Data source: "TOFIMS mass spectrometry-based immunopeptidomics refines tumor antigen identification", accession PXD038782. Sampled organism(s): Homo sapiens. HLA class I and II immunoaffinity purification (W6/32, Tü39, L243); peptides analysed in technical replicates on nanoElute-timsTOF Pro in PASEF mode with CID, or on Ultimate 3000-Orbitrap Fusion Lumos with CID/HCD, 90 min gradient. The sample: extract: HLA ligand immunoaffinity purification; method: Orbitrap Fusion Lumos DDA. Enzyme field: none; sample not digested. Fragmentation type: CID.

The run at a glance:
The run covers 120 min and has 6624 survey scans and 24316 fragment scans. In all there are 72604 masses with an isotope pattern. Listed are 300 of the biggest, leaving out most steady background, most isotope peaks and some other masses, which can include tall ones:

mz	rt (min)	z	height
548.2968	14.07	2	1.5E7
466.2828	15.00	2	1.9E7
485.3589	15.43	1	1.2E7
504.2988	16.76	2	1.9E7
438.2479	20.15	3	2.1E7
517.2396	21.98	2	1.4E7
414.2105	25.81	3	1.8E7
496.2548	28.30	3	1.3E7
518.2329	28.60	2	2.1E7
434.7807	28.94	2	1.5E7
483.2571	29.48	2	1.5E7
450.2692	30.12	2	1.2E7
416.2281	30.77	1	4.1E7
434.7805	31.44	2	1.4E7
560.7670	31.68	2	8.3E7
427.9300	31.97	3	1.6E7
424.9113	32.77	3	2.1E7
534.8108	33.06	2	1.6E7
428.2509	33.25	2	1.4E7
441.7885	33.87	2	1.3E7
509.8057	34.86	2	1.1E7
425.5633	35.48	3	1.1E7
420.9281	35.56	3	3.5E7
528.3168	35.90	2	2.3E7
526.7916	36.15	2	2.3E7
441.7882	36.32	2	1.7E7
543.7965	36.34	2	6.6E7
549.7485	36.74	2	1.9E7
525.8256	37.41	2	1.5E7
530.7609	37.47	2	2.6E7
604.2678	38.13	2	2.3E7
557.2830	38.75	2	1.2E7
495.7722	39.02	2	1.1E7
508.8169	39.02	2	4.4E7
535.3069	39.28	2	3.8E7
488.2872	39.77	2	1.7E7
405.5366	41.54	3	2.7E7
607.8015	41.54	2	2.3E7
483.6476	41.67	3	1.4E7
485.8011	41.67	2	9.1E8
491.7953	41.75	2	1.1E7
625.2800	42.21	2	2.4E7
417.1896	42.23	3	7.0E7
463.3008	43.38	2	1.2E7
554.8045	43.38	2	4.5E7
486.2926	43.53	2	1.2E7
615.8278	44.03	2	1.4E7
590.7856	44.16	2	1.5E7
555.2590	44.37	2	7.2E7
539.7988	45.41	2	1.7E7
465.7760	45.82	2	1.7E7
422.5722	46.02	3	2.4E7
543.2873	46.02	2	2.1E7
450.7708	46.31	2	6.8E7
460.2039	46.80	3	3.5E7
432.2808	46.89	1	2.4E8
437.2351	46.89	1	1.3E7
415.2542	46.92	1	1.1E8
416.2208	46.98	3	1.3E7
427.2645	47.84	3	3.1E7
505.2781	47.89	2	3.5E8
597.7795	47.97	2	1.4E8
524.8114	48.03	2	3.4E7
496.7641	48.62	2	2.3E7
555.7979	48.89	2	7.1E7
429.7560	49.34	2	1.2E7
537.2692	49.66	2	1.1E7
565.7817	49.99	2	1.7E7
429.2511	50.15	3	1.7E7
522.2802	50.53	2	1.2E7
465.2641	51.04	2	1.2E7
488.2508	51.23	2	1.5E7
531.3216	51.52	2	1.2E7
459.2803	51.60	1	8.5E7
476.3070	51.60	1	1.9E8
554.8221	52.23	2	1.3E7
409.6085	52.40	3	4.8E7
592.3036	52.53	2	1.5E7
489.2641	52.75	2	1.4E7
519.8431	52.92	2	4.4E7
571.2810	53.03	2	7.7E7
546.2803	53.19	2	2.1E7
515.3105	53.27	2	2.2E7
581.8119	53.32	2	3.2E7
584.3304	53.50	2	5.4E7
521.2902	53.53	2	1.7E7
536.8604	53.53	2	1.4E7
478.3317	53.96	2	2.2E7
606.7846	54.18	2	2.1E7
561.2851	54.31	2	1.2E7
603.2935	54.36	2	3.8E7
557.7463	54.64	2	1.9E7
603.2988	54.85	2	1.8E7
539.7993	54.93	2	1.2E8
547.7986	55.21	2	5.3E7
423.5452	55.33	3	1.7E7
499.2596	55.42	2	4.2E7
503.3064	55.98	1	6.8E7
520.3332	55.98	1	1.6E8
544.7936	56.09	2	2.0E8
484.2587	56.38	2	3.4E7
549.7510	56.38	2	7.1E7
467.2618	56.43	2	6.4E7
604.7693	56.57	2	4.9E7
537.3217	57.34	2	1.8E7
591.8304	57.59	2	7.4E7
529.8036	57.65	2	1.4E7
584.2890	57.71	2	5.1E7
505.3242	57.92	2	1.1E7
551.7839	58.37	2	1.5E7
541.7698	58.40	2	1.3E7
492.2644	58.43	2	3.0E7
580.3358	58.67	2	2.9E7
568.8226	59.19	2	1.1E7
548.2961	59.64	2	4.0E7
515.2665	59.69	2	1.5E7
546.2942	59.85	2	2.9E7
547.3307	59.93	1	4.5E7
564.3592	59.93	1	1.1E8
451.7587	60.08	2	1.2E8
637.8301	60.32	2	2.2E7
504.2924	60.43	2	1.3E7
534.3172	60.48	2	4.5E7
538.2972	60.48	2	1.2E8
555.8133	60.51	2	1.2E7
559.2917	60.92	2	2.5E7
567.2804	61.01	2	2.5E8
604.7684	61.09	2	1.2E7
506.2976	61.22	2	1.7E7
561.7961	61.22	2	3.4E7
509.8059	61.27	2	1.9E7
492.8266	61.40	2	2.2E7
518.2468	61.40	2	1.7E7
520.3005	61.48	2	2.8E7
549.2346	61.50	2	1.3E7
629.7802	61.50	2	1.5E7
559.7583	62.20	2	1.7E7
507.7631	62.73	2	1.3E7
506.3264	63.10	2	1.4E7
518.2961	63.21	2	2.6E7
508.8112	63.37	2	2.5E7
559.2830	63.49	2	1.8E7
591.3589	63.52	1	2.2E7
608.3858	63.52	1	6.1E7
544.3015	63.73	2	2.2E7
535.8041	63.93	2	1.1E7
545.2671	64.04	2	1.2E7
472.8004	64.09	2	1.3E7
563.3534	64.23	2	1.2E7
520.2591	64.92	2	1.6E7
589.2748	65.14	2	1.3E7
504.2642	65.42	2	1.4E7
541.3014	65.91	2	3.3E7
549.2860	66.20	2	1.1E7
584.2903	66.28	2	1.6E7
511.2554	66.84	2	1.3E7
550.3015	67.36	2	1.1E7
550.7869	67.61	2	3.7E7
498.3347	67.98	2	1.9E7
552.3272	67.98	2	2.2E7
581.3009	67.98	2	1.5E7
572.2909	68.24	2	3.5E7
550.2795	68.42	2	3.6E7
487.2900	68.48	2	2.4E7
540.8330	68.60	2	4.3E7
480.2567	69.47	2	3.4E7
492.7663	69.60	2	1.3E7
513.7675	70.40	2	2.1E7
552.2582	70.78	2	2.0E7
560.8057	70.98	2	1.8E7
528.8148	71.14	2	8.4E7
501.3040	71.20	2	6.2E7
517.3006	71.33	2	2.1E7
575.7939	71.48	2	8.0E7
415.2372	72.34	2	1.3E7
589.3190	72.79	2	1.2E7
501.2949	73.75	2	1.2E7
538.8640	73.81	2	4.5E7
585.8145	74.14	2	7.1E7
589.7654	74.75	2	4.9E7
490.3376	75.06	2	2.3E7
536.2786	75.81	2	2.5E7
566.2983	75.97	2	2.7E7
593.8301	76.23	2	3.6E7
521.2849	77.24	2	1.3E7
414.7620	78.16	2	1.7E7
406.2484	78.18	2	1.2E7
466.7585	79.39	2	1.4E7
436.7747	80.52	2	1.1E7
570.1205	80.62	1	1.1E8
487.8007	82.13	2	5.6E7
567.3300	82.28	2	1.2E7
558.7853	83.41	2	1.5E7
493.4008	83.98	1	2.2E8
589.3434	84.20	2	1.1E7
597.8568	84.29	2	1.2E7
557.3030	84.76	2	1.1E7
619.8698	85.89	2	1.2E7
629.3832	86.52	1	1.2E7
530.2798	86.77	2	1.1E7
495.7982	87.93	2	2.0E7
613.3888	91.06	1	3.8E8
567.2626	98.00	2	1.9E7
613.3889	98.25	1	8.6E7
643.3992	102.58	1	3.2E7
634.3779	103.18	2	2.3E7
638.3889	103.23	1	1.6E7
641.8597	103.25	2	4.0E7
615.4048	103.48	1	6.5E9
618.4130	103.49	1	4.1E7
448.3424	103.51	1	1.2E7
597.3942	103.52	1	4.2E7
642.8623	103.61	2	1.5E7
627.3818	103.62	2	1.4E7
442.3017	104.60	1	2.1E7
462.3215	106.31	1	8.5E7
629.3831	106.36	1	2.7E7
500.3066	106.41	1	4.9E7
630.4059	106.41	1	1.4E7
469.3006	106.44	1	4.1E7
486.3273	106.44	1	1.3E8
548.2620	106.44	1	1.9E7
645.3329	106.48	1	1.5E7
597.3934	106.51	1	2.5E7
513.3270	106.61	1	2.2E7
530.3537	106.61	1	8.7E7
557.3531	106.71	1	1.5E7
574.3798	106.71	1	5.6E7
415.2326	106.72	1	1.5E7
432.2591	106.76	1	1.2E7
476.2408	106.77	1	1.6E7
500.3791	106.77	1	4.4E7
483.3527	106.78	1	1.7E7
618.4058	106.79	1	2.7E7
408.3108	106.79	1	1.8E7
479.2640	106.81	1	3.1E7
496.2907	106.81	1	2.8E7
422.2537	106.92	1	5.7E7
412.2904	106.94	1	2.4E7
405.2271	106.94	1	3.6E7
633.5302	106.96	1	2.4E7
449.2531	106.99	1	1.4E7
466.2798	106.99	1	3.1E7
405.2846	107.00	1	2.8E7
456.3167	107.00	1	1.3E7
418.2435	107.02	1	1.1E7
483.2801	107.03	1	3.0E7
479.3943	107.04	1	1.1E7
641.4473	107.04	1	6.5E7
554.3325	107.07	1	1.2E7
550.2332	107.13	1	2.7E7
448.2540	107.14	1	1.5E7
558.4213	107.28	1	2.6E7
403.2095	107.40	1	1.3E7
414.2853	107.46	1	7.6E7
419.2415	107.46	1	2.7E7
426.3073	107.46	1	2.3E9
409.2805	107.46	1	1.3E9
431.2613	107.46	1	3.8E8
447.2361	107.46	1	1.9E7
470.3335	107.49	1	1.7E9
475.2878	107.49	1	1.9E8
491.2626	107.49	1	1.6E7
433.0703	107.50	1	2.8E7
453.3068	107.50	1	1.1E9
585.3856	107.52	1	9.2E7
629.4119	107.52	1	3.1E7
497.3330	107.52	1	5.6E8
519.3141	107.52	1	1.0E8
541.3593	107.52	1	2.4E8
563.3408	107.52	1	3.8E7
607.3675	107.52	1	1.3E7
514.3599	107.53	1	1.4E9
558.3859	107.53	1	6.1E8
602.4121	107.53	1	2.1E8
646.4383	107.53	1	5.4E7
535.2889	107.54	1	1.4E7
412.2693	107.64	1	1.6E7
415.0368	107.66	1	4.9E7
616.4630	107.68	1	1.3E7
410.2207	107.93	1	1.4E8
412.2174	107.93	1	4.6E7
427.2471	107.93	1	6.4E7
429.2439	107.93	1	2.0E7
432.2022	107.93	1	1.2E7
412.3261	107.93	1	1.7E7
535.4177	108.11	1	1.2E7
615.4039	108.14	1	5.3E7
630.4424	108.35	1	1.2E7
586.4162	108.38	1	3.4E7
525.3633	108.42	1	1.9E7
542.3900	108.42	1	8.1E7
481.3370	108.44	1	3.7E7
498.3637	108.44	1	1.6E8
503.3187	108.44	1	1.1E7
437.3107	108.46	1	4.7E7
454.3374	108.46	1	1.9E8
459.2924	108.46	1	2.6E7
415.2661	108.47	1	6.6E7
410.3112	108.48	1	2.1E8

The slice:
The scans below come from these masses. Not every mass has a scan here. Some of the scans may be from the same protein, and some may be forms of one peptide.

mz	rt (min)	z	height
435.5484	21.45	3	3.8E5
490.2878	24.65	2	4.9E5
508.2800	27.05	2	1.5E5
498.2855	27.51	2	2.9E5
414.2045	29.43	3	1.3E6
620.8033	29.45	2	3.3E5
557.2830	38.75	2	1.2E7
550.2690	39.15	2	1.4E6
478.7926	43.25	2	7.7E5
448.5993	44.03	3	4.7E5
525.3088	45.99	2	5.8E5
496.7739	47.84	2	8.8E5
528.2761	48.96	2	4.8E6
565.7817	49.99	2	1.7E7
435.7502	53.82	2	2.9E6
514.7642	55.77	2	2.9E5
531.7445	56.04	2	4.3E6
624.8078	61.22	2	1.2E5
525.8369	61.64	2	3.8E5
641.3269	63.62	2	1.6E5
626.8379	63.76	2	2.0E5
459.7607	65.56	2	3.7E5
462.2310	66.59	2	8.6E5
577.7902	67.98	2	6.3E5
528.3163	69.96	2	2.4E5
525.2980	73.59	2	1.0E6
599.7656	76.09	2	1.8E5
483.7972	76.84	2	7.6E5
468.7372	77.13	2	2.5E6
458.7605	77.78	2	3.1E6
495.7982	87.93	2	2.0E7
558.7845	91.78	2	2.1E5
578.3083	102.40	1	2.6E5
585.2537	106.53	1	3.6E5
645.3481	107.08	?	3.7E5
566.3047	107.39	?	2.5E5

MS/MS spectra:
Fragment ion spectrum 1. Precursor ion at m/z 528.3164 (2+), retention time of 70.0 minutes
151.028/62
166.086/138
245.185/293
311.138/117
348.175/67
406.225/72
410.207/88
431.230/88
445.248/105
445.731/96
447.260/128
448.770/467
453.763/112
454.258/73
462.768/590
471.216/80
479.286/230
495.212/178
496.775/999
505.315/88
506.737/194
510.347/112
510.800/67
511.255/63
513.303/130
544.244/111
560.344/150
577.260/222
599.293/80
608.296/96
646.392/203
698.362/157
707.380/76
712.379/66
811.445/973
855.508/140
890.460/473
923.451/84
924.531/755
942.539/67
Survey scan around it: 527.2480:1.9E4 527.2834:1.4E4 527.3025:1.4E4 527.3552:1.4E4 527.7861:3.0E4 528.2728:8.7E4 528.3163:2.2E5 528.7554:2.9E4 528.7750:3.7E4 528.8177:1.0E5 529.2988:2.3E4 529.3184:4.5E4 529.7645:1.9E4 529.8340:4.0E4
Best match: ISNFHVLLL, firm
Protein: Formin-binding protein 4 (FNBP4, Q8N3X1)
Marked peaks: y(2) (245.185), y(7) (855.508), y(8) (942.539), b(5) (599.293), b(6) (698.362), b(7) (811.445), b(7) 2+ (406.225), b(8) (924.531), b(8) 2+ (462.768), b(8)-H2O 2+ (453.763), b(8)-NH3 2+ (454.258)

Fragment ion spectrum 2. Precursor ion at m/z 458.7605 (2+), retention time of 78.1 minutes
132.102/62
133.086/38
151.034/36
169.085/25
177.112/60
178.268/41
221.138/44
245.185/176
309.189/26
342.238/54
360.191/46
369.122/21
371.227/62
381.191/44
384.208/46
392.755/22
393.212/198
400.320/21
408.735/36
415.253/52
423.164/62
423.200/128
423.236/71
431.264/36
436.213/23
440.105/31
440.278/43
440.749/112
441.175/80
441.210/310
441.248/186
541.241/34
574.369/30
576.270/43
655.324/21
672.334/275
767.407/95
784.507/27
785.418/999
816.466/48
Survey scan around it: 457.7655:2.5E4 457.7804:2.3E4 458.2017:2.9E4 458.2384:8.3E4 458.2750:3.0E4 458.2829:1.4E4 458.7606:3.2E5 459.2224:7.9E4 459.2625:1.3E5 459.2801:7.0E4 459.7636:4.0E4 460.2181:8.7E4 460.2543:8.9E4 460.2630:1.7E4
Best match: EPFGGAIII, fair; alternatively EVEKWLL, speculative
Different peptides fit this precursor.
Protein: DNA damage-binding protein 1 (DDB1, Q16531), if the peptide is right
Marked peaks for the first candidate: y(1) (132.102), y(2) (245.185), b(7) (672.334), b(8) (785.418), b(6)-H2O (541.241), b(8)-H2O (767.407)

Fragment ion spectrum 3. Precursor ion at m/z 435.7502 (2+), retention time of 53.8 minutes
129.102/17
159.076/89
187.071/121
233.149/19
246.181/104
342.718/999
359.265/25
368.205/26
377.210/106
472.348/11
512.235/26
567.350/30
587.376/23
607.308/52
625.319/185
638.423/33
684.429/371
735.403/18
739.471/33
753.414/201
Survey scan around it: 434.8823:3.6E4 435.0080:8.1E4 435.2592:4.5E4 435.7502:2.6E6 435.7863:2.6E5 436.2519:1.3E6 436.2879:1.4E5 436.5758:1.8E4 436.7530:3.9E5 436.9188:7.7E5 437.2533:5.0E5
Best match: DAPDLLKV, firm
Protein: Sodium-dependent phosphate transport protein 2B (SLC34A2, O95436)
Marked peaks: y(2) (246.181), y(3) (359.265), y(4) (472.348), y(5) (587.376), y(6) (684.429), y(6) 2+ (342.718), b(2) (187.071), b(5) (512.235), b(6) (625.319), b(7) (753.414), b(7) 2+ (377.210), b(6)-H2O (607.308), b(7)-H2O (735.403), b(7)-H2O 2+ (368.205), a(2) (159.076), int(PDLLK) (567.350)

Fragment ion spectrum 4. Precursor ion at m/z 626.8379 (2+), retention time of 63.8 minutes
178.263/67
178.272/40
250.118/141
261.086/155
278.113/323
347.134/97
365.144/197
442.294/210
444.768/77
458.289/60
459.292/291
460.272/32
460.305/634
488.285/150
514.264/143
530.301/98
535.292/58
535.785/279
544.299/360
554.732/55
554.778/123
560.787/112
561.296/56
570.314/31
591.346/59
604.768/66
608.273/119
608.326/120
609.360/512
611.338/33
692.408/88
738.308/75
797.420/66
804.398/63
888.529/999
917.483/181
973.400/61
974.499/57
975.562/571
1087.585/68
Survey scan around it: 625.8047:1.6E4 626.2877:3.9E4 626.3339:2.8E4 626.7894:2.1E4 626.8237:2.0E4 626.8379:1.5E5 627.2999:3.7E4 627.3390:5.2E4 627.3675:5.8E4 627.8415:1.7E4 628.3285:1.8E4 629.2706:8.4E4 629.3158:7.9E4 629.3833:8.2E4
Best match: NYSPVSRIGLF, firm
Protein: Cytochrome b-c1 complex subunit 2, mitochondrial (UQCRC2, P22695)
Marked peaks: y(6) (692.408), y(8) (888.529), y(8) 2+ (444.768), y(9) (975.562), y(9) 2+ (488.285), b(2) (278.113), b(3) (365.144), b(7) (804.398), b(8) (917.483), b(9) (974.499), b(10) (1087.585), b(10) 2+ (544.299), y(10)-NH3 2+ (561.296), b(2)-NH3 (261.086), b(3)-H2O (347.134), b(10)-H2O 2+ (535.292), b(10)-NH3 2+ (535.785), a(2) (250.118)

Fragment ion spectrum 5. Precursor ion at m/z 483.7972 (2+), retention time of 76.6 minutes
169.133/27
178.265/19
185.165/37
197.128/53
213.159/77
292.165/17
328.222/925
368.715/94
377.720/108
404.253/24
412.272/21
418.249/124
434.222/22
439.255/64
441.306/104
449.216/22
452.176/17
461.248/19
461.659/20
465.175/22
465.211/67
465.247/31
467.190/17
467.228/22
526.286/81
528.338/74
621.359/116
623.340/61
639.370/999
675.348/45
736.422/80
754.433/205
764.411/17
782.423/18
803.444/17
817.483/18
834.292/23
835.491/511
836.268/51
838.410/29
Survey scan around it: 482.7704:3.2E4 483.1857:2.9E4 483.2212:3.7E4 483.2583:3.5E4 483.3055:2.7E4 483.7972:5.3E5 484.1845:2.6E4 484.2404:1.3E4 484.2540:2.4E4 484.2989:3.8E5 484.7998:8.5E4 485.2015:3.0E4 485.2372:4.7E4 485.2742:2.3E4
Best match: VLPESLPVL, firm
Protein: HAUS augmin-like complex subunit 6 (HAUS6, Q7Z4H7)
Marked peaks: y(3) (328.222), y(4) (441.306), y(5) (528.338), y(7) (754.433), b(2) (213.159), b(4) (439.255), b(5) (526.286), b(6) (639.370), b(7) (736.422), b(8) (835.491), b(6)-H2O (621.359), b(8)-H2O (817.483), a(2) (185.165), int(PV-CO) (169.133), int(PV) (197.128), int(PESLPV) (623.340)

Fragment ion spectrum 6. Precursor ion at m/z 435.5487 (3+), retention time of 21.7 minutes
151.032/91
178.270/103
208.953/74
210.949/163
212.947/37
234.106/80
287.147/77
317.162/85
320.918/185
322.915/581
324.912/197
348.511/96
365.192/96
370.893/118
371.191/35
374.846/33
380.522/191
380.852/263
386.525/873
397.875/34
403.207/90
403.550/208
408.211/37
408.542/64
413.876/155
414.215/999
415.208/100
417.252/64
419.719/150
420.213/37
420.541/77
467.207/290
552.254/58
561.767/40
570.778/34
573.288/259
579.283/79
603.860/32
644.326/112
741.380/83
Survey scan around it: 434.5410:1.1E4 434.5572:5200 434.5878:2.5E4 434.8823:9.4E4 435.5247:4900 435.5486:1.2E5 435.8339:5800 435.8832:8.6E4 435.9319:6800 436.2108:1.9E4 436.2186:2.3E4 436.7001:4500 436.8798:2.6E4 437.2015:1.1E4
Best match: RYM[Oxidation]PPAHRNF, good
Protein: Indoleamine 2,3-dioxygenase 1 (IDO1, P14902)
Marked peaks: y(4) (573.288), y(4) 2+ (287.147), y(5) (644.326), y(6) (741.380), y(6) 2+ (371.191), y(7) 2+ (419.719), b(3) (467.207), b(3) 2+ (234.106), b(3)-CH4SO (403.207), b(9)-NH3 2+ (561.767), precursor-CH4SO 3+ (414.215)

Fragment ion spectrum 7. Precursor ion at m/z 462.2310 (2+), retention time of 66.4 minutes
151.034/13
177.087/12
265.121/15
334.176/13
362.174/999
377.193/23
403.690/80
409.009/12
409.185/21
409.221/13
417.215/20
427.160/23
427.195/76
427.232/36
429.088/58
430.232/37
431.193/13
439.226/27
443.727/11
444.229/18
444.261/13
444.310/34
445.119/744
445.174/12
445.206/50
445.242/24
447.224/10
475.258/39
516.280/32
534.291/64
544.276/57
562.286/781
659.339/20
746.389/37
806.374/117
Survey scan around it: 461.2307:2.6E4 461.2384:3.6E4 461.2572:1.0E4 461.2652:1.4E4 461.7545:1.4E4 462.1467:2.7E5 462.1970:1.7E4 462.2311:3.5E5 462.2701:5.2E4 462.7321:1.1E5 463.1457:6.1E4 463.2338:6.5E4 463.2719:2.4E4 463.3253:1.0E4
Best match: LGYDLPM[Oxidation]V, firm
Protein: Spectrin alpha chain, non-erythrocytic 1 (SPTAN1, Q13813)
Marked peaks: y(2) (265.121), y(3) (362.174), y(4) (475.258), b(3) (334.176), b(5) (562.286), b(6) (659.339), b(7) (806.374), b(4)-H2O (431.193), b(5)-H2O (544.276), a(5) (534.291), precursor-CH4SO 2+ (430.232)

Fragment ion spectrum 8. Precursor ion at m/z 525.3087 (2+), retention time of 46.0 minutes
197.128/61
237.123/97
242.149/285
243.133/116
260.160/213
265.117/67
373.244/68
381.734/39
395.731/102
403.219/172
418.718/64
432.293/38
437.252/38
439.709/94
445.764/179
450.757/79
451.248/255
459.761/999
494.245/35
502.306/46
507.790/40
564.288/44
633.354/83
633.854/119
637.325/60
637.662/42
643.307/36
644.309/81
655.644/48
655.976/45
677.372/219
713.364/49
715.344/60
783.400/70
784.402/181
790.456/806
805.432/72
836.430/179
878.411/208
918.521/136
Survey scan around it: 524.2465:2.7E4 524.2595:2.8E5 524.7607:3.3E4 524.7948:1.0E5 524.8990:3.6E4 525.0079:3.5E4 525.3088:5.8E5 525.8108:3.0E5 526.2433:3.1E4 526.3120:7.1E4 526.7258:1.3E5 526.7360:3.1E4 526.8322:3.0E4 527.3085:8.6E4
Best match: VAHQQLIQI, firm
Protein: DNA damage-binding protein 1 (DDB1, Q16531)
Marked peaks: y(2) (260.160), y(3) (373.244), b(5) (564.288), b(6) (677.372), b(7) (790.456), b(7) 2+ (395.731), b(8) (918.521), b(8) 2+ (459.761), y(2)-H2O (242.149), y(2)-NH3 (243.133), b(8)-H2O 2+ (450.757), b(8)-NH3 2+ (451.248)

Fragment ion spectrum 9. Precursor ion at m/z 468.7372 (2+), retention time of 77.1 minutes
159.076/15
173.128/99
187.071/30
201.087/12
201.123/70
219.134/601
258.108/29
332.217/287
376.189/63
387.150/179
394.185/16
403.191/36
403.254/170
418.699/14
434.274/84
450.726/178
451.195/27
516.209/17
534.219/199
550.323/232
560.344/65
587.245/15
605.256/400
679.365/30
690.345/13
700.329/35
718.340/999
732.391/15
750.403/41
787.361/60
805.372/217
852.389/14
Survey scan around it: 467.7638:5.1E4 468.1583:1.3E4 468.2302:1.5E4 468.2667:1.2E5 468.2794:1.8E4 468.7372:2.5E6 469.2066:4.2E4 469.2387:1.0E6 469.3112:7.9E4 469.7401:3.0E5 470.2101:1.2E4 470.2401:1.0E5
Best match: DAAEFAISI, firm
Protein: Proto-oncogene vav (VAV1, P15498)
Marked peaks: y(2) (219.134), y(3) (332.217), y(4) (403.254), y(5) (550.323), y(6) (679.365), y(7) (750.403), b(2) (187.071), b(3) (258.108), b(4) (387.150), b(5) (534.219), b(6) (605.256), b(7) (718.340), b(8) (805.372), y(2)-H2O (201.123), y(7)-H2O (732.391), b(5)-H2O (516.209), b(6)-H2O (587.245), b(7)-H2O (700.329), b(8)-H2O (787.361), a(2) (159.076), a(7) (690.345), int(AE) (201.087)

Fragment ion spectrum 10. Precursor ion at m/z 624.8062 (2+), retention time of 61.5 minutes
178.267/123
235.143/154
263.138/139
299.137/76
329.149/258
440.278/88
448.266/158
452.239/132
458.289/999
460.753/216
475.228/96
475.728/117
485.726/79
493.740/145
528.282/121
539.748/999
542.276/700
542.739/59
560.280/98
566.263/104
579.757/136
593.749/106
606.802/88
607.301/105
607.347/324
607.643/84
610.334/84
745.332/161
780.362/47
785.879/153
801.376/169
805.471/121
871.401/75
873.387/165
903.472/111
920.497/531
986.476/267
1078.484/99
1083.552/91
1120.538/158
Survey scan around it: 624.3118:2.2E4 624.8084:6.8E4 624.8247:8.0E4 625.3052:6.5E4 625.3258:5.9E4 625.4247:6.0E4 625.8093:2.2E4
Best match: VYIQEM[Oxidation]FRF, firm
Protein: Gamma-secretase subunit APH-1B (APH1B, Q8WW43)
Marked peaks: y(5) (745.332), y(6) (873.387), y(7) (986.476), y(7) 2+ (493.740), b(2) (263.138), b(6) (780.362), y(8)-H2O 2+ (566.263), a(2) (235.143)
Further peaks fit a co-eluting peptide: KYRPLFDYF [z=2] - y(2) (329.149), b(3) (448.266), y(6) (801.376), b(6) (805.471), b(7) (920.497), y(8) (1120.538)

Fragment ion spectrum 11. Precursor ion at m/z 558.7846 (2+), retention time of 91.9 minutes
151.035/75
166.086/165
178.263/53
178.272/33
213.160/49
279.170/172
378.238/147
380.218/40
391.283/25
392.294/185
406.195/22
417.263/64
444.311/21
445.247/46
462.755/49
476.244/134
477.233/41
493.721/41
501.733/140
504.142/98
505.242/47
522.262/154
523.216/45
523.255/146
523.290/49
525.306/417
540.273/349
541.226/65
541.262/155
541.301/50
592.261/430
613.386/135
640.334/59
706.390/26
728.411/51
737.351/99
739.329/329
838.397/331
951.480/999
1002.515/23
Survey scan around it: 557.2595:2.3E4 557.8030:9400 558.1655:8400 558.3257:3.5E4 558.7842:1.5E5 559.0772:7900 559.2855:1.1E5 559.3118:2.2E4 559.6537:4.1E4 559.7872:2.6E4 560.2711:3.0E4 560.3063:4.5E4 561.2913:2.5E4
Best match: LYEADFVLF, firm
Protein: Carbohydrate sulfotransferase 12 (CHST12, Q9NRB3)
Marked peaks: y(1) (166.086), y(2) (279.170), y(3) (378.238), y(4) (525.306), y(5) (640.334), b(3) (406.195), b(4) (477.233), b(5) (592.261), b(6) (739.329), b(7) (838.397), b(8) (951.480), int(VL) (213.160)

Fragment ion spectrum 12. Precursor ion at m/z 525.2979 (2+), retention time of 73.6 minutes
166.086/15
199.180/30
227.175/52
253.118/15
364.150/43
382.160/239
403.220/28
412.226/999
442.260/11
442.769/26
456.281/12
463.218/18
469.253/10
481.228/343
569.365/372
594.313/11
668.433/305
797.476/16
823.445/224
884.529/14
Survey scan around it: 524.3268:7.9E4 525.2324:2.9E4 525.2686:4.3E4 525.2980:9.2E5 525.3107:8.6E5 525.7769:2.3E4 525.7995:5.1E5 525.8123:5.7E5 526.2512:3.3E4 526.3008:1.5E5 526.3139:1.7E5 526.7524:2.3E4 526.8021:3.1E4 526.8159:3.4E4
Best match: ITQLIVESF, firm
Protein: Sodium-dependent phosphate transport protein 2B (SLC34A2, O95436)
Marked peaks: y(1) (166.086), y(2) (253.118), y(3) (382.160), y(4) (481.228), y(5) (594.313), b(4) (456.281), b(5) (569.365), b(6) (668.433), b(7) (797.476), y(3)-H2O (364.150), y(4)-H2O (463.218), int(LI-CO) (199.180), int(LI) (227.175)

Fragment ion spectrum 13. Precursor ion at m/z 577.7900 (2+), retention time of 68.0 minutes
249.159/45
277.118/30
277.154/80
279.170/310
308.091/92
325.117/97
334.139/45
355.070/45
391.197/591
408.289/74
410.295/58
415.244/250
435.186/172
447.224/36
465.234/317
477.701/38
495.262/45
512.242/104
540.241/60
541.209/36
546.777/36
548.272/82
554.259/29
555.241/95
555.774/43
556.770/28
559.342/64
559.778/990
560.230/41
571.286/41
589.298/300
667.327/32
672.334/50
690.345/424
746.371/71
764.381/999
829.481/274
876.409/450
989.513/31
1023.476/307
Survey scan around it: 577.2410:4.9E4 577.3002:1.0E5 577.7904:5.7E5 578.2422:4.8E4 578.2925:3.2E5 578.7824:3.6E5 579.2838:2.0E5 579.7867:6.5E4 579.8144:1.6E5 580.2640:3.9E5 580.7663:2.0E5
Best match: IYNPTTGEFL, firm
Protein: Sodium/potassium-transporting ATPase subunit beta-3 (ATP1B3, P54709)
Marked peaks: y(2) (279.170), y(4) (465.234), y(6) (667.327), y(7) (764.381), b(2) (277.154), b(3) (391.197), b(5) (589.298), b(6) (690.345), b(8) (876.409), b(9) (1023.476), y(4)-H2O (447.224), y(5)-H2O (548.272), y(7)-H2O (746.371), b(5)-H2O (571.286), b(6)-H2O (672.334), a(2) (249.159), int(EF) (277.118), int(GEF) (334.139), int(TGEF) (435.186)

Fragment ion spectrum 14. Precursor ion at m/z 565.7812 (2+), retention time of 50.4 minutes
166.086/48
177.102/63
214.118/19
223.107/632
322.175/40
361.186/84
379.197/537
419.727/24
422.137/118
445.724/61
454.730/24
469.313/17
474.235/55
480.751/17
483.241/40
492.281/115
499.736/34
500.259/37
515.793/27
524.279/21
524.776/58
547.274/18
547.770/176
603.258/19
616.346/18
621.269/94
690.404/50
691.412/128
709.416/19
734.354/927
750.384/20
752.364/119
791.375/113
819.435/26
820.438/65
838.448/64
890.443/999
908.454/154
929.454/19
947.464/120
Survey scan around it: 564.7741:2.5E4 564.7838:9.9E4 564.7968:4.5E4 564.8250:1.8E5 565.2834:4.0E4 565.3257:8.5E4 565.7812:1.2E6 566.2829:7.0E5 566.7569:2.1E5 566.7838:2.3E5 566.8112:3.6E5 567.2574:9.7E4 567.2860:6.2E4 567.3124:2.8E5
Best match: EYM[Oxidation]KALGVGF, firm
Protein: Fatty acid-binding protein, brain (FABP7, O15540)
Marked peaks: y(1) (166.086), y(2) (223.107), y(3) (322.175), y(4) (379.197), y(5) (492.281), y(7) (691.412), y(8) (838.448), y(8) 2+ (419.727), b(6) (752.364), b(8) (908.454), b(8) 2+ (454.730), b(9) 2+ (483.241), y(4)-H2O (361.186), b(3)-H2O (422.137), b(5)-H2O (621.269), b(6)-H2O (734.354), b(7)-H2O (791.375), b(8)-H2O (890.443), b(8)-H2O 2+ (445.724), b(9)-H2O (947.464), b(9)-H2O 2+ (474.235), int(GVG) (214.118)

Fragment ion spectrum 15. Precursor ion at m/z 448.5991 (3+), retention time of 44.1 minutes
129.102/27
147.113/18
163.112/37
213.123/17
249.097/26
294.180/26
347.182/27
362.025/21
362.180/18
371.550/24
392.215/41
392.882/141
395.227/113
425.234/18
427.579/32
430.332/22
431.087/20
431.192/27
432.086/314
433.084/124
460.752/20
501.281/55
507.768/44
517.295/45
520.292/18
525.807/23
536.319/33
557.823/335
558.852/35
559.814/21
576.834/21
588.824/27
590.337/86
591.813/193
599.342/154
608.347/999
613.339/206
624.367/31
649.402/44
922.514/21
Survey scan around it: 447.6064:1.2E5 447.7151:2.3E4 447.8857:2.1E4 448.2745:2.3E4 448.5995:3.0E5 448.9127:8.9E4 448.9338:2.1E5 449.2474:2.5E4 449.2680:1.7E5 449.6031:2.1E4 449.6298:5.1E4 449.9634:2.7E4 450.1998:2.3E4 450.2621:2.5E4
Best match: KTLAYRGFIFK, good
Protein: ERI1 exoribonuclease 3 (ERI3, O43414)
Marked peaks: y(1) (147.113), y(2) (294.180), y(8) 2+ (501.281), y(9) 2+ (557.823), y(10) 2+ (608.347), b(9) 2+ (525.807), b(10) 2+ (599.342), y(1)-H2O (129.102), y(4)-H2O (536.319), b(2)-NH3 (213.123), b(8)-NH3 2+ (460.752), b(9)-NH3 2+ (517.295), b(10)-H2O 2+ (590.337)

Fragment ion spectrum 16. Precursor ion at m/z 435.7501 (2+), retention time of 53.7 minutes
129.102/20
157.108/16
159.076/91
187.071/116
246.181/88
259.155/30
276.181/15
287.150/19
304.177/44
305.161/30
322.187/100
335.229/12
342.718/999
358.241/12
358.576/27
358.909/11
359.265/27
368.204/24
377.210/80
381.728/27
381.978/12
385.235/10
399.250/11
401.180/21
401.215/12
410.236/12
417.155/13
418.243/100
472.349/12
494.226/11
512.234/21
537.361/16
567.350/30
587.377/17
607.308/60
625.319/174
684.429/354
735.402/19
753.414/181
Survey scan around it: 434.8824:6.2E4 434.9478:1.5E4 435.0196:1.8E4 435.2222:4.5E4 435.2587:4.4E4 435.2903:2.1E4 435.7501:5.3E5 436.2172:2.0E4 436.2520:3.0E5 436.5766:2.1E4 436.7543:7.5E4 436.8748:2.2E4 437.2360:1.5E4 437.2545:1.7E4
Same precursor as scan 3 and at about the same time. The peaks in common include scan 3's b(7), b(7) 2+, y(2), y(3), y(4), y(5), y(6) and y(6) 2+.
Best match: DAPDLLKV, firm
Protein: Sodium-dependent phosphate transport protein 2B (SLC34A2, O95436)
Marked peaks: y(2) (246.181), y(3) (359.265), y(4) (472.349), y(5) (587.377), y(6) (684.429), y(6) 2+ (342.718), b(2) (187.071), b(5) (512.234), b(6) (625.319), b(7) (753.414), b(7) 2+ (377.210), b(5)-H2O (494.226), b(6)-H2O (607.308), b(7)-H2O (735.402), b(7)-H2O 2+ (368.204), a(2) (159.076), int(PDLLK) (567.350)

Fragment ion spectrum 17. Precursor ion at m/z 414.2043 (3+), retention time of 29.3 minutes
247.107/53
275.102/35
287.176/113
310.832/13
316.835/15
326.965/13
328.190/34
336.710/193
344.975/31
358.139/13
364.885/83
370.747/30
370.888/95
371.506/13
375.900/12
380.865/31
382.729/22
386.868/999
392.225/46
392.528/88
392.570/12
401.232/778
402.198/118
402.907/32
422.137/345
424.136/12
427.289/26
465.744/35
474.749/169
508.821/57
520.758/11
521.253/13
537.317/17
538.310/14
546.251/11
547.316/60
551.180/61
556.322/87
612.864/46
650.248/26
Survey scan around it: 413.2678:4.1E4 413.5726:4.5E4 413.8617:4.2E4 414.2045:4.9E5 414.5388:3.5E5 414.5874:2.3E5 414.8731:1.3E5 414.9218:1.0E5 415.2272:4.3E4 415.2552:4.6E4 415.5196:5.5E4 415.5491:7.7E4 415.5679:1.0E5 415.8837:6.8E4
Best match: EYM[Oxidation]EVRERI, firm
Protein: Transmembrane emp24 domain-containing protein 2 (TMED2, Q15363)
Marked peaks: y(4) 2+ (287.176), y(5) 2+ (336.710), y(6) 2+ (401.232), y(7) 2+ (474.749), y(7) 3+ (316.835), y(4)-NH3 (556.322), y(6)-H2O 2+ (392.225), y(7)-H2O 2+ (465.744), b(2)-H2O (275.102), b(3)-H2O (422.137), b(4)-H2O (551.180), b(5)-H2O (650.248), b(8)-H2O 2+ (546.251)

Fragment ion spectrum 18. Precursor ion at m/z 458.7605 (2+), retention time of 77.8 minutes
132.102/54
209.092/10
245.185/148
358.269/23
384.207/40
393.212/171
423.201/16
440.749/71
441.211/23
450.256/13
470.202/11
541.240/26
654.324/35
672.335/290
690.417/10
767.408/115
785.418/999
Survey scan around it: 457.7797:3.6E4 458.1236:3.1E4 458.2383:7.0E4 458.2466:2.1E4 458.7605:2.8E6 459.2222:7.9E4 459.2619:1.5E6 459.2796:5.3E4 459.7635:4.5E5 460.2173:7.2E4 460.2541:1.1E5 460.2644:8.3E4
Best match: EPFGGAIII, firm
Protein: DNA damage-binding protein 1 (DDB1, Q16531)
Marked peaks: y(1) (132.102), y(2) (245.185), y(3) (358.269), y(7) (690.417), b(7) (672.335), b(8) (785.418), b(2)-H2O (209.092), b(5)-H2O (470.202), b(6)-H2O (541.240), b(7)-H2O (654.324), b(8)-H2O (767.408)

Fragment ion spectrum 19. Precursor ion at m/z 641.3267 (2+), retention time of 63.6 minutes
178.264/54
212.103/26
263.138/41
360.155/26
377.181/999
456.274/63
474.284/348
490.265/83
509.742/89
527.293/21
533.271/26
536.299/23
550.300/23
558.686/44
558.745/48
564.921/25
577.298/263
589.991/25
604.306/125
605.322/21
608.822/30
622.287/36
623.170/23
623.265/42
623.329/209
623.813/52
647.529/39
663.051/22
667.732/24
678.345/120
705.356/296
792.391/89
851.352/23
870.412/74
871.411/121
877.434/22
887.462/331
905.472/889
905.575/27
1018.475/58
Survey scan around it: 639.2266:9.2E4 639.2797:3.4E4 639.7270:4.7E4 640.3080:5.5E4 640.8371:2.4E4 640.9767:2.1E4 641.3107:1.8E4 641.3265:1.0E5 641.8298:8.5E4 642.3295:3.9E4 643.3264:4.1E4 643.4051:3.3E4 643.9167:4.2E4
Best match: IYQQATSIPNF, firm
Protein: Polyadenylate-binding protein-interacting protein 1 (PAIP1, Q9H074)
Marked peaks: y(3) (377.181), y(4) (490.265), y(5) (577.298), y(6) (678.345), y(8) (877.434), b(4) (533.271), b(5) (604.306), b(6) (705.356), b(7) (792.391), b(8) (905.472), y(3)-NH3 (360.155), b(8)-H2O (887.462), int(PN) (212.103)

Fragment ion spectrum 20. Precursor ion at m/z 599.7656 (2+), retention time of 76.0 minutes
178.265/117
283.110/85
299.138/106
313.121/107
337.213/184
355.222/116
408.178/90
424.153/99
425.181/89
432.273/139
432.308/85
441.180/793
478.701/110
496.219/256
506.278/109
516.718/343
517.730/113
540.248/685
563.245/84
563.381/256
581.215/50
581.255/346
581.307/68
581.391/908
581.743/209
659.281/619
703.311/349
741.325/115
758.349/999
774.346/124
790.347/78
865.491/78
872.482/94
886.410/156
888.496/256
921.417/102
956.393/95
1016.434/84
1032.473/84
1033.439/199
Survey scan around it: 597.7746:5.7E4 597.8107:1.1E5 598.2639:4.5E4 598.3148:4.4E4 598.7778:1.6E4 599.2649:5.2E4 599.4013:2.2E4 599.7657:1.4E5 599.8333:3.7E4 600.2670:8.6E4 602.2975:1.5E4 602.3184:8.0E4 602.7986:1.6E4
Best match: NYFAYVQM[Oxidation]F, firm
Protein: Nucleolar protein 11 (NOL11, Q9H8H0)
Marked peaks: y(2) (313.121), y(3) (441.180), y(4) (540.248), y(5) (703.311), y(6) (774.346), y(7) (921.417), b(3) (425.181), b(4) (496.219), b(5) (659.281), b(6) (758.349), b(7) (886.410), b(8) (1033.439), y(3)-NH3 (424.153), b(6)-NH3 (741.325)

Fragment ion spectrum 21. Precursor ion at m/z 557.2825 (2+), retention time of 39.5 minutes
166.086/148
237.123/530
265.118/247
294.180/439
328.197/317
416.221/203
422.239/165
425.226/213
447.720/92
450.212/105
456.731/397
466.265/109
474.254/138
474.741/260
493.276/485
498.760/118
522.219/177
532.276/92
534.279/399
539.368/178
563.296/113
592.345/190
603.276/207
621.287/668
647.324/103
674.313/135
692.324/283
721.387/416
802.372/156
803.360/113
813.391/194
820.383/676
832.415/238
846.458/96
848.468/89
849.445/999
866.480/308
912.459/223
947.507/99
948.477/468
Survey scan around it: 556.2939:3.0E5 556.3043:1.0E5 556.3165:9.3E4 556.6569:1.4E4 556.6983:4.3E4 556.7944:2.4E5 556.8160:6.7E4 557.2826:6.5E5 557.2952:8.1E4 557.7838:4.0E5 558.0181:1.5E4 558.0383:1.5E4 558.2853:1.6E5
Best match: TYQEVAQKF, firm
Protein: Adenosine deaminase 2 (ADA2, Q9NZK5)
Marked peaks: y(1) (166.086), y(2) (294.180), y(3) (422.239), y(4) (493.276), y(5) (592.345), y(6) (721.387), y(7) (849.445), y(7) 2+ (425.226), b(2) (265.118), b(4) (522.219), b(5) (621.287), b(6) (692.324), b(7) (820.383), b(8) (948.477), b(8) 2+ (474.741), y(7)-NH3 (832.415), y(7)-H2O 2+ (416.221), b(5)-H2O (603.276), b(6)-H2O (674.313), b(7)-H2O (802.372), b(7)-NH3 (803.360), a(2) (237.123), int(AQK) (328.197)

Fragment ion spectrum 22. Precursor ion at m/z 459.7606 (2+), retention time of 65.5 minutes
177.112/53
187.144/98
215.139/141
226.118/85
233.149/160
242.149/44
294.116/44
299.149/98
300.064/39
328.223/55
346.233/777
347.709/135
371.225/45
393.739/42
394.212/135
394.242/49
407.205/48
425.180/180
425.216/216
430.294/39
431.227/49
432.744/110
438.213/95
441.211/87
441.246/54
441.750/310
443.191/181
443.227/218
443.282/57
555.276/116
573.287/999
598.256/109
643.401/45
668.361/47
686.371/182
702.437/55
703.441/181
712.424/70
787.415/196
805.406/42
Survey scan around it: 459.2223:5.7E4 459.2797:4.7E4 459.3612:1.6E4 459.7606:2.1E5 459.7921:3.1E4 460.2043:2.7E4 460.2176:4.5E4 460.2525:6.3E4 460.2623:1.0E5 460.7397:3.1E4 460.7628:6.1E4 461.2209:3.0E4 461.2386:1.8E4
Best match: TSSPSILTL, fair; alternatively SEDKILTI, speculative; alternatively DKESILTI, speculative
Different peptides fit this precursor.
Protein: BOS complex subunit NOMO1 (NOMO1, Q15155) (or a close relative), if the peptide is right
Marked peaks for the first candidate: y(2) (233.149), y(3) (346.233), y(6) (643.401), b(6) (573.287), b(7) (686.371), b(8) (787.415), y(2)-H2O (215.139), y(3)-H2O (328.223), y(7)-H2O (712.424), b(6)-H2O (555.276), b(7)-H2O (668.361)

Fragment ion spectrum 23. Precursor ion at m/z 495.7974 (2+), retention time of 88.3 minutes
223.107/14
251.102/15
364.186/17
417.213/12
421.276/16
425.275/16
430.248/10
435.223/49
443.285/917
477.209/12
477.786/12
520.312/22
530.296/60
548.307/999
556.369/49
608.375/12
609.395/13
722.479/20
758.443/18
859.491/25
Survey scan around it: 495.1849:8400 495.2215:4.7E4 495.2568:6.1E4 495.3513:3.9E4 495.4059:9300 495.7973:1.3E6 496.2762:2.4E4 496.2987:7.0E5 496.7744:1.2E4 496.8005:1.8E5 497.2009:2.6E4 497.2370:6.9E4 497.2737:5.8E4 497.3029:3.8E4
Best match: SYIALPLTL, firm
Protein: BOS complex subunit NOMO1 (NOMO1, Q15155) (or a close relative)
Marked peaks: y(4) (443.285), y(5) (556.369), b(2) (251.102), b(3) (364.186), b(4) (435.223), b(5) (548.307), b(7) (758.443), b(8) (859.491), y(4)-H2O (425.275), y(6)-H2O (609.395), y(7)-H2O (722.479), b(4)-H2O (417.213), b(5)-H2O (530.296), a(2) (223.107), a(5) (520.312)

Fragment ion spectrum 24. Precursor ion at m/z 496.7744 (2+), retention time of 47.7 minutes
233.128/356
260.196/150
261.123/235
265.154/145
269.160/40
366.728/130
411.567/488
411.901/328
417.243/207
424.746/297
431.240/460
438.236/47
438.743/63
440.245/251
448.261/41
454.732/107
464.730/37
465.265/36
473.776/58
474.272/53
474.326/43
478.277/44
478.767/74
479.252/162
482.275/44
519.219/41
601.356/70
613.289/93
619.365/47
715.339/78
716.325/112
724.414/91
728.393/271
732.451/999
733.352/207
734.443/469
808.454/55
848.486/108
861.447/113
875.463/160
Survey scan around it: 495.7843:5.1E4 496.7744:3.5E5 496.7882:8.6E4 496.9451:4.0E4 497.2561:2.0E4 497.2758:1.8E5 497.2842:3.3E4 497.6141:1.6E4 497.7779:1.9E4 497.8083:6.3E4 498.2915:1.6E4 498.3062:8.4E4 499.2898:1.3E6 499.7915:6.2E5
Best match: GSNPYTLKL, firm
Protein: Heterogeneous nuclear ribonucleoprotein L-like (HNRNPLL, Q8WVV9)
Marked peaks: y(2) (260.196), y(4) (474.326), y(6) (734.443), y(7) (848.486), y(7) 2+ (424.746), b(5) (519.219), b(7) (733.352), b(8) (861.447), b(7)-H2O (715.339), b(7)-NH3 (716.325)

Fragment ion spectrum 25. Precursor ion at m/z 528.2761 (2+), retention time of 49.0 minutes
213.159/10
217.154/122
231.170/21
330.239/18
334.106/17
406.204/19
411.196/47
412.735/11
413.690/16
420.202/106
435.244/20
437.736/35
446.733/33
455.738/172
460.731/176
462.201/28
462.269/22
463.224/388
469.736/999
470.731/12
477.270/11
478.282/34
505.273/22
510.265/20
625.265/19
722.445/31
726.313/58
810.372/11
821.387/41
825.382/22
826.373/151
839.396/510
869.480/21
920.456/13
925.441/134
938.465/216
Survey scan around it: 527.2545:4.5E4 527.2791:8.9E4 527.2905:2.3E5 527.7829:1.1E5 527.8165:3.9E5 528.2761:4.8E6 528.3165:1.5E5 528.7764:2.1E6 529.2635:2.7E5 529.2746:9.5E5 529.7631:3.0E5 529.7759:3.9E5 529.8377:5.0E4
Best match: DAM[Oxidation]KYTIVV, firm
Protein: ATP synthase F(1) complex subunit alpha, mitochondrial (ATP5F1A, P25705)
Marked peaks: y(2) (217.154), y(3) (330.239), y(6) (722.445), y(7) (869.480), y(7) 2+ (435.244), b(3) (334.106), b(4) (462.201), b(5) (625.265), b(6) (726.313), b(7) (839.396), b(7) 2+ (420.202), b(8) (938.465), b(8) 2+ (469.736), b(7)-H2O (821.387), b(7)-H2O 2+ (411.196), b(8)-H2O (920.456), b(8)-H2O 2+ (460.731), int(IV) (213.159), int(YTIV) (477.270)

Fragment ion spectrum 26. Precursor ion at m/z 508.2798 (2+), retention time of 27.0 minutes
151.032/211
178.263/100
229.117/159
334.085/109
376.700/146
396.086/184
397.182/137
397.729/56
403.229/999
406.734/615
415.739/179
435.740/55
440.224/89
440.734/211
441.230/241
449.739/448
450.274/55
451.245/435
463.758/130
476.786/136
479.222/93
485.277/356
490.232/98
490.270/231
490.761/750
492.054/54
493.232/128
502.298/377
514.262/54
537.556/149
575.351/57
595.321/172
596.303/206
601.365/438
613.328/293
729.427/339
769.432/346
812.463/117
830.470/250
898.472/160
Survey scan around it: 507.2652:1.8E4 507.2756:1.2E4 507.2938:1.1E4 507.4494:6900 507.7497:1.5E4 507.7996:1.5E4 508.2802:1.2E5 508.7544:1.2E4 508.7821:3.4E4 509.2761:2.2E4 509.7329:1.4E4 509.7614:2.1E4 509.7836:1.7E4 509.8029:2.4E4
Best match: ANTQVVREV, firm
Protein: Rho GTPase-activating protein 1 (ARHGAP1, Q07960)
Marked peaks: y(3) (403.229), y(4) (502.298), y(5) (601.365), y(6) (729.427), y(7) (830.470), y(7) 2+ (415.739), b(5) (514.262), b(6) (613.328), b(7) (769.432), b(8) (898.472), b(8) 2+ (449.739), y(2)-H2O (229.117), y(7)-H2O (812.463), y(7)-H2O 2+ (406.734), y(8)-H2O 2+ (463.758), b(4)-H2O (397.182), b(6)-H2O (595.321), b(6)-NH3 (596.303), b(8)-H2O 2+ (440.734), b(8)-NH3 2+ (441.230)

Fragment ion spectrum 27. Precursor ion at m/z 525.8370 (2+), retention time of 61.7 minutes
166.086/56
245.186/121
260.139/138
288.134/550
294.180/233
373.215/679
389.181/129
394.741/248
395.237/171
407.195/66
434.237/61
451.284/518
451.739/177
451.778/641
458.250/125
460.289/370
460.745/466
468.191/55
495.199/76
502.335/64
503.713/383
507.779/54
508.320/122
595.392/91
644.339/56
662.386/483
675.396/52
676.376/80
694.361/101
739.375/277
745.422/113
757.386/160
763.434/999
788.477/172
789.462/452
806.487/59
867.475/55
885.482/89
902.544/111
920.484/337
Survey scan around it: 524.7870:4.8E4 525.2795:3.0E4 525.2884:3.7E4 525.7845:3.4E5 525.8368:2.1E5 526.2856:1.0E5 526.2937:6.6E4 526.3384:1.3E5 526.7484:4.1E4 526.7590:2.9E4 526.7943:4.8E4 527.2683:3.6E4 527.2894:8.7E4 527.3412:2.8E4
Best match: PPVRDKLLL, tentative
Protein: Coiled-coil domain-containing protein 116 (CCDC116, Q8IYX3), if the peptide is right
Marked peaks: y(2) (245.186), b(3) (294.180), b(7) (806.487), b(8) 2+ (460.289), b(6)-H2O (675.396), b(6)-NH3 (676.376), b(7)-H2O (788.477), b(7)-NH3 (789.462), b(7)-H2O 2+ (394.741), b(7)-NH3 2+ (395.237), b(8)-NH3 (902.544), b(8)-H2O 2+ (451.284), b(8)-NH3 2+ (451.778)
Further peaks fit a co-eluting peptide: TWTPSALKF [z=2] - y(1) (166.086), b(2) (288.134), b(3) (389.181), y(6) (662.386), b(7) (757.386), y(7) (763.434), b(8) (885.482)

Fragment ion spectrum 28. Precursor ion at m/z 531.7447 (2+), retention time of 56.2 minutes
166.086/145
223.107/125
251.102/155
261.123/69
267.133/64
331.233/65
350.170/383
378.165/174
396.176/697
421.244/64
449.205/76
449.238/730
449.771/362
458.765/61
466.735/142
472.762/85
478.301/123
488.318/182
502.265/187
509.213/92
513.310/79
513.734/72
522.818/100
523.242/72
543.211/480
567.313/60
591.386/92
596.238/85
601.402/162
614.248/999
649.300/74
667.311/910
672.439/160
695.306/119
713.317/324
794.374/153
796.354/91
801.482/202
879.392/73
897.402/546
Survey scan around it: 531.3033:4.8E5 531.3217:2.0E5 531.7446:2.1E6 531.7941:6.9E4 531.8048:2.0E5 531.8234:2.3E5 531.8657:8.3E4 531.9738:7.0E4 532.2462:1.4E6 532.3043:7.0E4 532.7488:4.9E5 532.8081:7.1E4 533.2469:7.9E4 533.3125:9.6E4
Best match: SYVVAM[Oxidation]ETF, firm
Protein: DNA damage-binding protein 1 (DDB1, Q16531)
Marked peaks: y(1) (166.086), y(2) (267.133), y(3) (396.176), y(4) (543.211), y(5) (614.248), y(6) (713.317), b(2) (251.102), b(3) (350.170), b(4) (449.238), b(6) (667.311), b(7) (796.354), b(8) (897.402), y(3)-H2O (378.165), y(5)-H2O (596.238), y(6)-H2O (695.306), y(7)-H2O (794.374), b(5)-H2O (502.265), b(6)-H2O (649.300), b(8)-H2O (879.392), a(2) (223.107), a(4) (421.244)
Further peaks fit a co-eluting peptide: YPEAITRLV [z=2] - b(2) (261.123), y(4) (488.318), y(5) (601.402), y(6) (672.439), y(7) (801.482)

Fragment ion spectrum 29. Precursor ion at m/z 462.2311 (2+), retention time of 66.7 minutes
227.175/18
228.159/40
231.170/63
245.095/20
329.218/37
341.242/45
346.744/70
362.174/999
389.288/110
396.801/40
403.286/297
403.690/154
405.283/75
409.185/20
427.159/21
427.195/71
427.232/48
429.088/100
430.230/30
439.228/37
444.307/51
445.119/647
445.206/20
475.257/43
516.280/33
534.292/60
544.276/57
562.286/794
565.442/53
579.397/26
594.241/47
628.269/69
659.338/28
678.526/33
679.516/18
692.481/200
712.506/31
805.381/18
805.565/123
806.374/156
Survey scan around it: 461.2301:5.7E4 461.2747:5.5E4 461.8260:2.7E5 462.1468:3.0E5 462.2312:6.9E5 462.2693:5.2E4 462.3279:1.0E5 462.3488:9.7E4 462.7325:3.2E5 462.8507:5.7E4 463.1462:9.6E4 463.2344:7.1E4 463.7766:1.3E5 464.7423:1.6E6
The same precursor as scan 7 and at about the same time. Recurring here: that scan's b(5), b(6), b(7), y(3) and y(4).
Best match: LGYDLPM[Oxidation]V, firm
Protein: Spectrin alpha chain, non-erythrocytic 1 (SPTAN1, Q13813)
Marked peaks: y(3) (362.174), y(4) (475.257), b(5) (562.286), b(6) (659.338), b(7) (806.374), b(5)-H2O (544.276), a(5) (534.292), precursor-CH4SO 2+ (430.230), int(PM[Oxidation]) (245.095)

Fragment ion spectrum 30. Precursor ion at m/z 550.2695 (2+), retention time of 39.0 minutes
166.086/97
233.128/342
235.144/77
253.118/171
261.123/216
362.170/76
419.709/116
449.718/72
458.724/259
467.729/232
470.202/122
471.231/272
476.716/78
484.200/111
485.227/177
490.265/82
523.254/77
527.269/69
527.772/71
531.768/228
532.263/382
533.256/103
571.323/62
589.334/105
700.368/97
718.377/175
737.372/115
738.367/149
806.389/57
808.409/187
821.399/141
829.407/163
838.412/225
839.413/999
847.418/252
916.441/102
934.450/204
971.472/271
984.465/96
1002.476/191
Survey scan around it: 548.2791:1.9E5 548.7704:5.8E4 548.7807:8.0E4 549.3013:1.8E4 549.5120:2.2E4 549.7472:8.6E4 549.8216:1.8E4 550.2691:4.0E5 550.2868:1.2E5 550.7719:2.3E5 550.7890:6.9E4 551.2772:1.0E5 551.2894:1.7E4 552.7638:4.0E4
Best match: PYTKVEESF, firm
Protein: Dol-P-Man:Man(7)GlcNAc(2)-PP-Dol alpha-1,6-mannosyltransferase (ALG12, Q9BV10)
Marked peaks: y(1) (166.086), y(2) (253.118), y(6) (738.367), y(7) (839.413), y(8) (1002.476), b(2) (261.123), b(3) (362.170), b(4) (490.265), b(5) (589.334), b(6) (718.377), b(7) (847.418), b(8) (934.450), b(8) 2+ (467.729), y(7)-H2O (821.399), y(8)-H2O (984.465), b(5)-H2O (571.323), b(6)-H2O (700.368), b(7)-H2O (829.407), b(8)-H2O (916.441), b(8)-H2O 2+ (458.724), a(2) (233.128)

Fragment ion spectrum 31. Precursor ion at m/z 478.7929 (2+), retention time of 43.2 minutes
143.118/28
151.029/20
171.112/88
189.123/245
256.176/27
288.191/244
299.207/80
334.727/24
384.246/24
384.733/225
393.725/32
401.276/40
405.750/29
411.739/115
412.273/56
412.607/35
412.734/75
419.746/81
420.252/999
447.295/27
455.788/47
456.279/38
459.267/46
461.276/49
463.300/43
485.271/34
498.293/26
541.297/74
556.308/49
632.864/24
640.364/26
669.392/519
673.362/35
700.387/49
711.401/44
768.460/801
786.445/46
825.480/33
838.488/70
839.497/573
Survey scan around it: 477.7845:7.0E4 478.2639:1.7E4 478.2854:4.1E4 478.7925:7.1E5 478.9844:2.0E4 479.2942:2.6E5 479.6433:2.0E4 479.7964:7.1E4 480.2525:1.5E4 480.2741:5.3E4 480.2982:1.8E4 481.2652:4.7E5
Best match: KINEAIVAV, firm
Protein: RNA transcription, translation and transport factor protein (RTRAF, Q9Y224)
Marked peaks: y(2) (189.123), y(3) (288.191), y(4) (401.276), b(4) (485.271), b(5) (556.308), b(6) (669.392), b(7) (768.460), b(7) 2+ (384.733), b(8) (839.497), b(8) 2+ (420.252), y(2)-H2O (171.112), b(8)-NH3 2+ (411.739)

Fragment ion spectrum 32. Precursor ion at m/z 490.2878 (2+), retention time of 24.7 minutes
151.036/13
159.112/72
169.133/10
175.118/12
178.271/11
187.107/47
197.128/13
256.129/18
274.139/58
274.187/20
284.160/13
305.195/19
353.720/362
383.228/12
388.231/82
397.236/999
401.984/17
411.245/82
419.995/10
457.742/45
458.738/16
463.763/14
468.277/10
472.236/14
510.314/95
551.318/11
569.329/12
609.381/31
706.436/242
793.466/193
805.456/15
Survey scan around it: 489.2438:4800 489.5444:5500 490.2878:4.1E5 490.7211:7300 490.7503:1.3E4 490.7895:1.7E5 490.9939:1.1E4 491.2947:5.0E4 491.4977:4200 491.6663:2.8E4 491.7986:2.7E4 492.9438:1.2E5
Best match: SVSPVVHVR, firm
Protein: Heterogeneous nuclear ribonucleoprotein L-like (HNRNPLL, Q8WVV9)
Marked peaks: y(1) (175.118), y(2) (274.187), y(3) (411.245), y(4) (510.314), y(5) (609.381), y(5) 2+ (305.195), y(6) (706.436), y(6) 2+ (353.720), y(7) (793.466), y(7) 2+ (397.236), b(2) (187.107), b(3) (274.139), b(6) (569.329), b(8) (805.456), y(7)-H2O 2+ (388.231), b(3)-H2O (256.129), b(6)-H2O (551.318), a(2) (159.112), int(PV-CO) (169.133), int(PV) (197.128), int(VSP) (284.160), int(VSPV) (383.228)

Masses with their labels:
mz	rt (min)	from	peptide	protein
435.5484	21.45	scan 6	RYM[Oxidation]PPAHRNF	IDO1
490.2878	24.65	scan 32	SVSPVVHVR	HNRNPLL
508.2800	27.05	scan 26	ANTQVVREV	ARHGAP1
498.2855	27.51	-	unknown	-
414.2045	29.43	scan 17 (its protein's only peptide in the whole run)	EYM[Oxidation]EVRERI	TMED2 (rests on one peptide)
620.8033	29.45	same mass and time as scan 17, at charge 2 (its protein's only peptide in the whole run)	EYM[Oxidation]EVRERI	TMED2 (rests on one peptide)
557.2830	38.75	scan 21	TYQEVAQKF	ADA2
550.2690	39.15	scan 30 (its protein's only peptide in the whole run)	PYTKVEESF	ALG12 (rests on one peptide)
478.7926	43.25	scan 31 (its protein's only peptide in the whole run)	KINEAIVAV	RTRAF (rests on one peptide)
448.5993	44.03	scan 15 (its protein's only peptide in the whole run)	KTLAYRGFIFK	ERI3 (rests on one peptide)
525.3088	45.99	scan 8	VAHQQLIQI	DDB1
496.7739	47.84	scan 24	GSNPYTLKL	HNRNPLL
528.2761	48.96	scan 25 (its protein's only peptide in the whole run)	DAM[Oxidation]KYTIVV	ATP5F1A (rests on one peptide)
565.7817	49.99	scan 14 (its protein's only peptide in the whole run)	EYM[Oxidation]KALGVGF	FABP7 (rests on one peptide)
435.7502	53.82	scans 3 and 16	DAPDLLKV	SLC34A2
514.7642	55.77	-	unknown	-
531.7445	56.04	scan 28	SYVVAM[Oxidation]ETF	DDB1
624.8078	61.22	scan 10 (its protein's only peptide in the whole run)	VYIQEM[Oxidation]FRF	APH1B (rests on one peptide)
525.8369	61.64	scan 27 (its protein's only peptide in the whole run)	PPVRDKLLL (only a guess)	CCDC116, if the peptide is right (rests on one peptide)
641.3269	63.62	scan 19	IYQQATSIPNF	PAIP1
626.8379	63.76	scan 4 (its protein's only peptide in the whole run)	NYSPVSRIGLF	UQCRC2 (rests on one peptide)
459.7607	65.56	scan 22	TSSPSILTL (uncertain)	NOMO1 (or a close relative), if the peptide is right
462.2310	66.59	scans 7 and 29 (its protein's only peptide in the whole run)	LGYDLPM[Oxidation]V	SPTAN1 (rests on one peptide)
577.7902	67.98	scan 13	IYNPTTGEFL	ATP1B3
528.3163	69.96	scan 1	ISNFHVLLL	FNBP4
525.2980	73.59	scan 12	ITQLIVESF	SLC34A2
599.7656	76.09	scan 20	NYFAYVQM[Oxidation]F	NOL11
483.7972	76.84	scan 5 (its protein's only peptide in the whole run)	VLPESLPVL	HAUS6 (rests on one peptide)
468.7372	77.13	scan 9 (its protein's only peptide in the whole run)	DAAEFAISI	VAV1 (rests on one peptide)
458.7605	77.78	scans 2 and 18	EPFGGAIII	DDB1
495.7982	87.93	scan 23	SYIALPLTL	NOMO1 (or a close relative)
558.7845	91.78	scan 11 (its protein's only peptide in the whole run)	LYEADFVLF	CHST12 (rests on one peptide)
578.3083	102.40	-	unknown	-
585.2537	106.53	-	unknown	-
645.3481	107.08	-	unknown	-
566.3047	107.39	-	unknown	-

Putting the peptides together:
- Scans 3, 12 and 16: 2 peptides of Sodium-dependent phosphate transport protein 2B (SLC34A2, O95436). These scans cover residues 244-252 and 259-266 of its 690 residues.
- Scans 8, 18 and 28: 3 peptides of DNA damage-binding protein 1 (DDB1, Q16531). These scans cover residues 224-232, 345-353 and 463-471 of its 1140 residues. Scan 2 may belong here too.
- Scans 24 and 32: 2 peptides of Heterogeneous nuclear ribonucleoprotein L-like (HNRNPLL, Q8WVV9). These scans cover residues 73-81 and 526-534 of its 542 residues.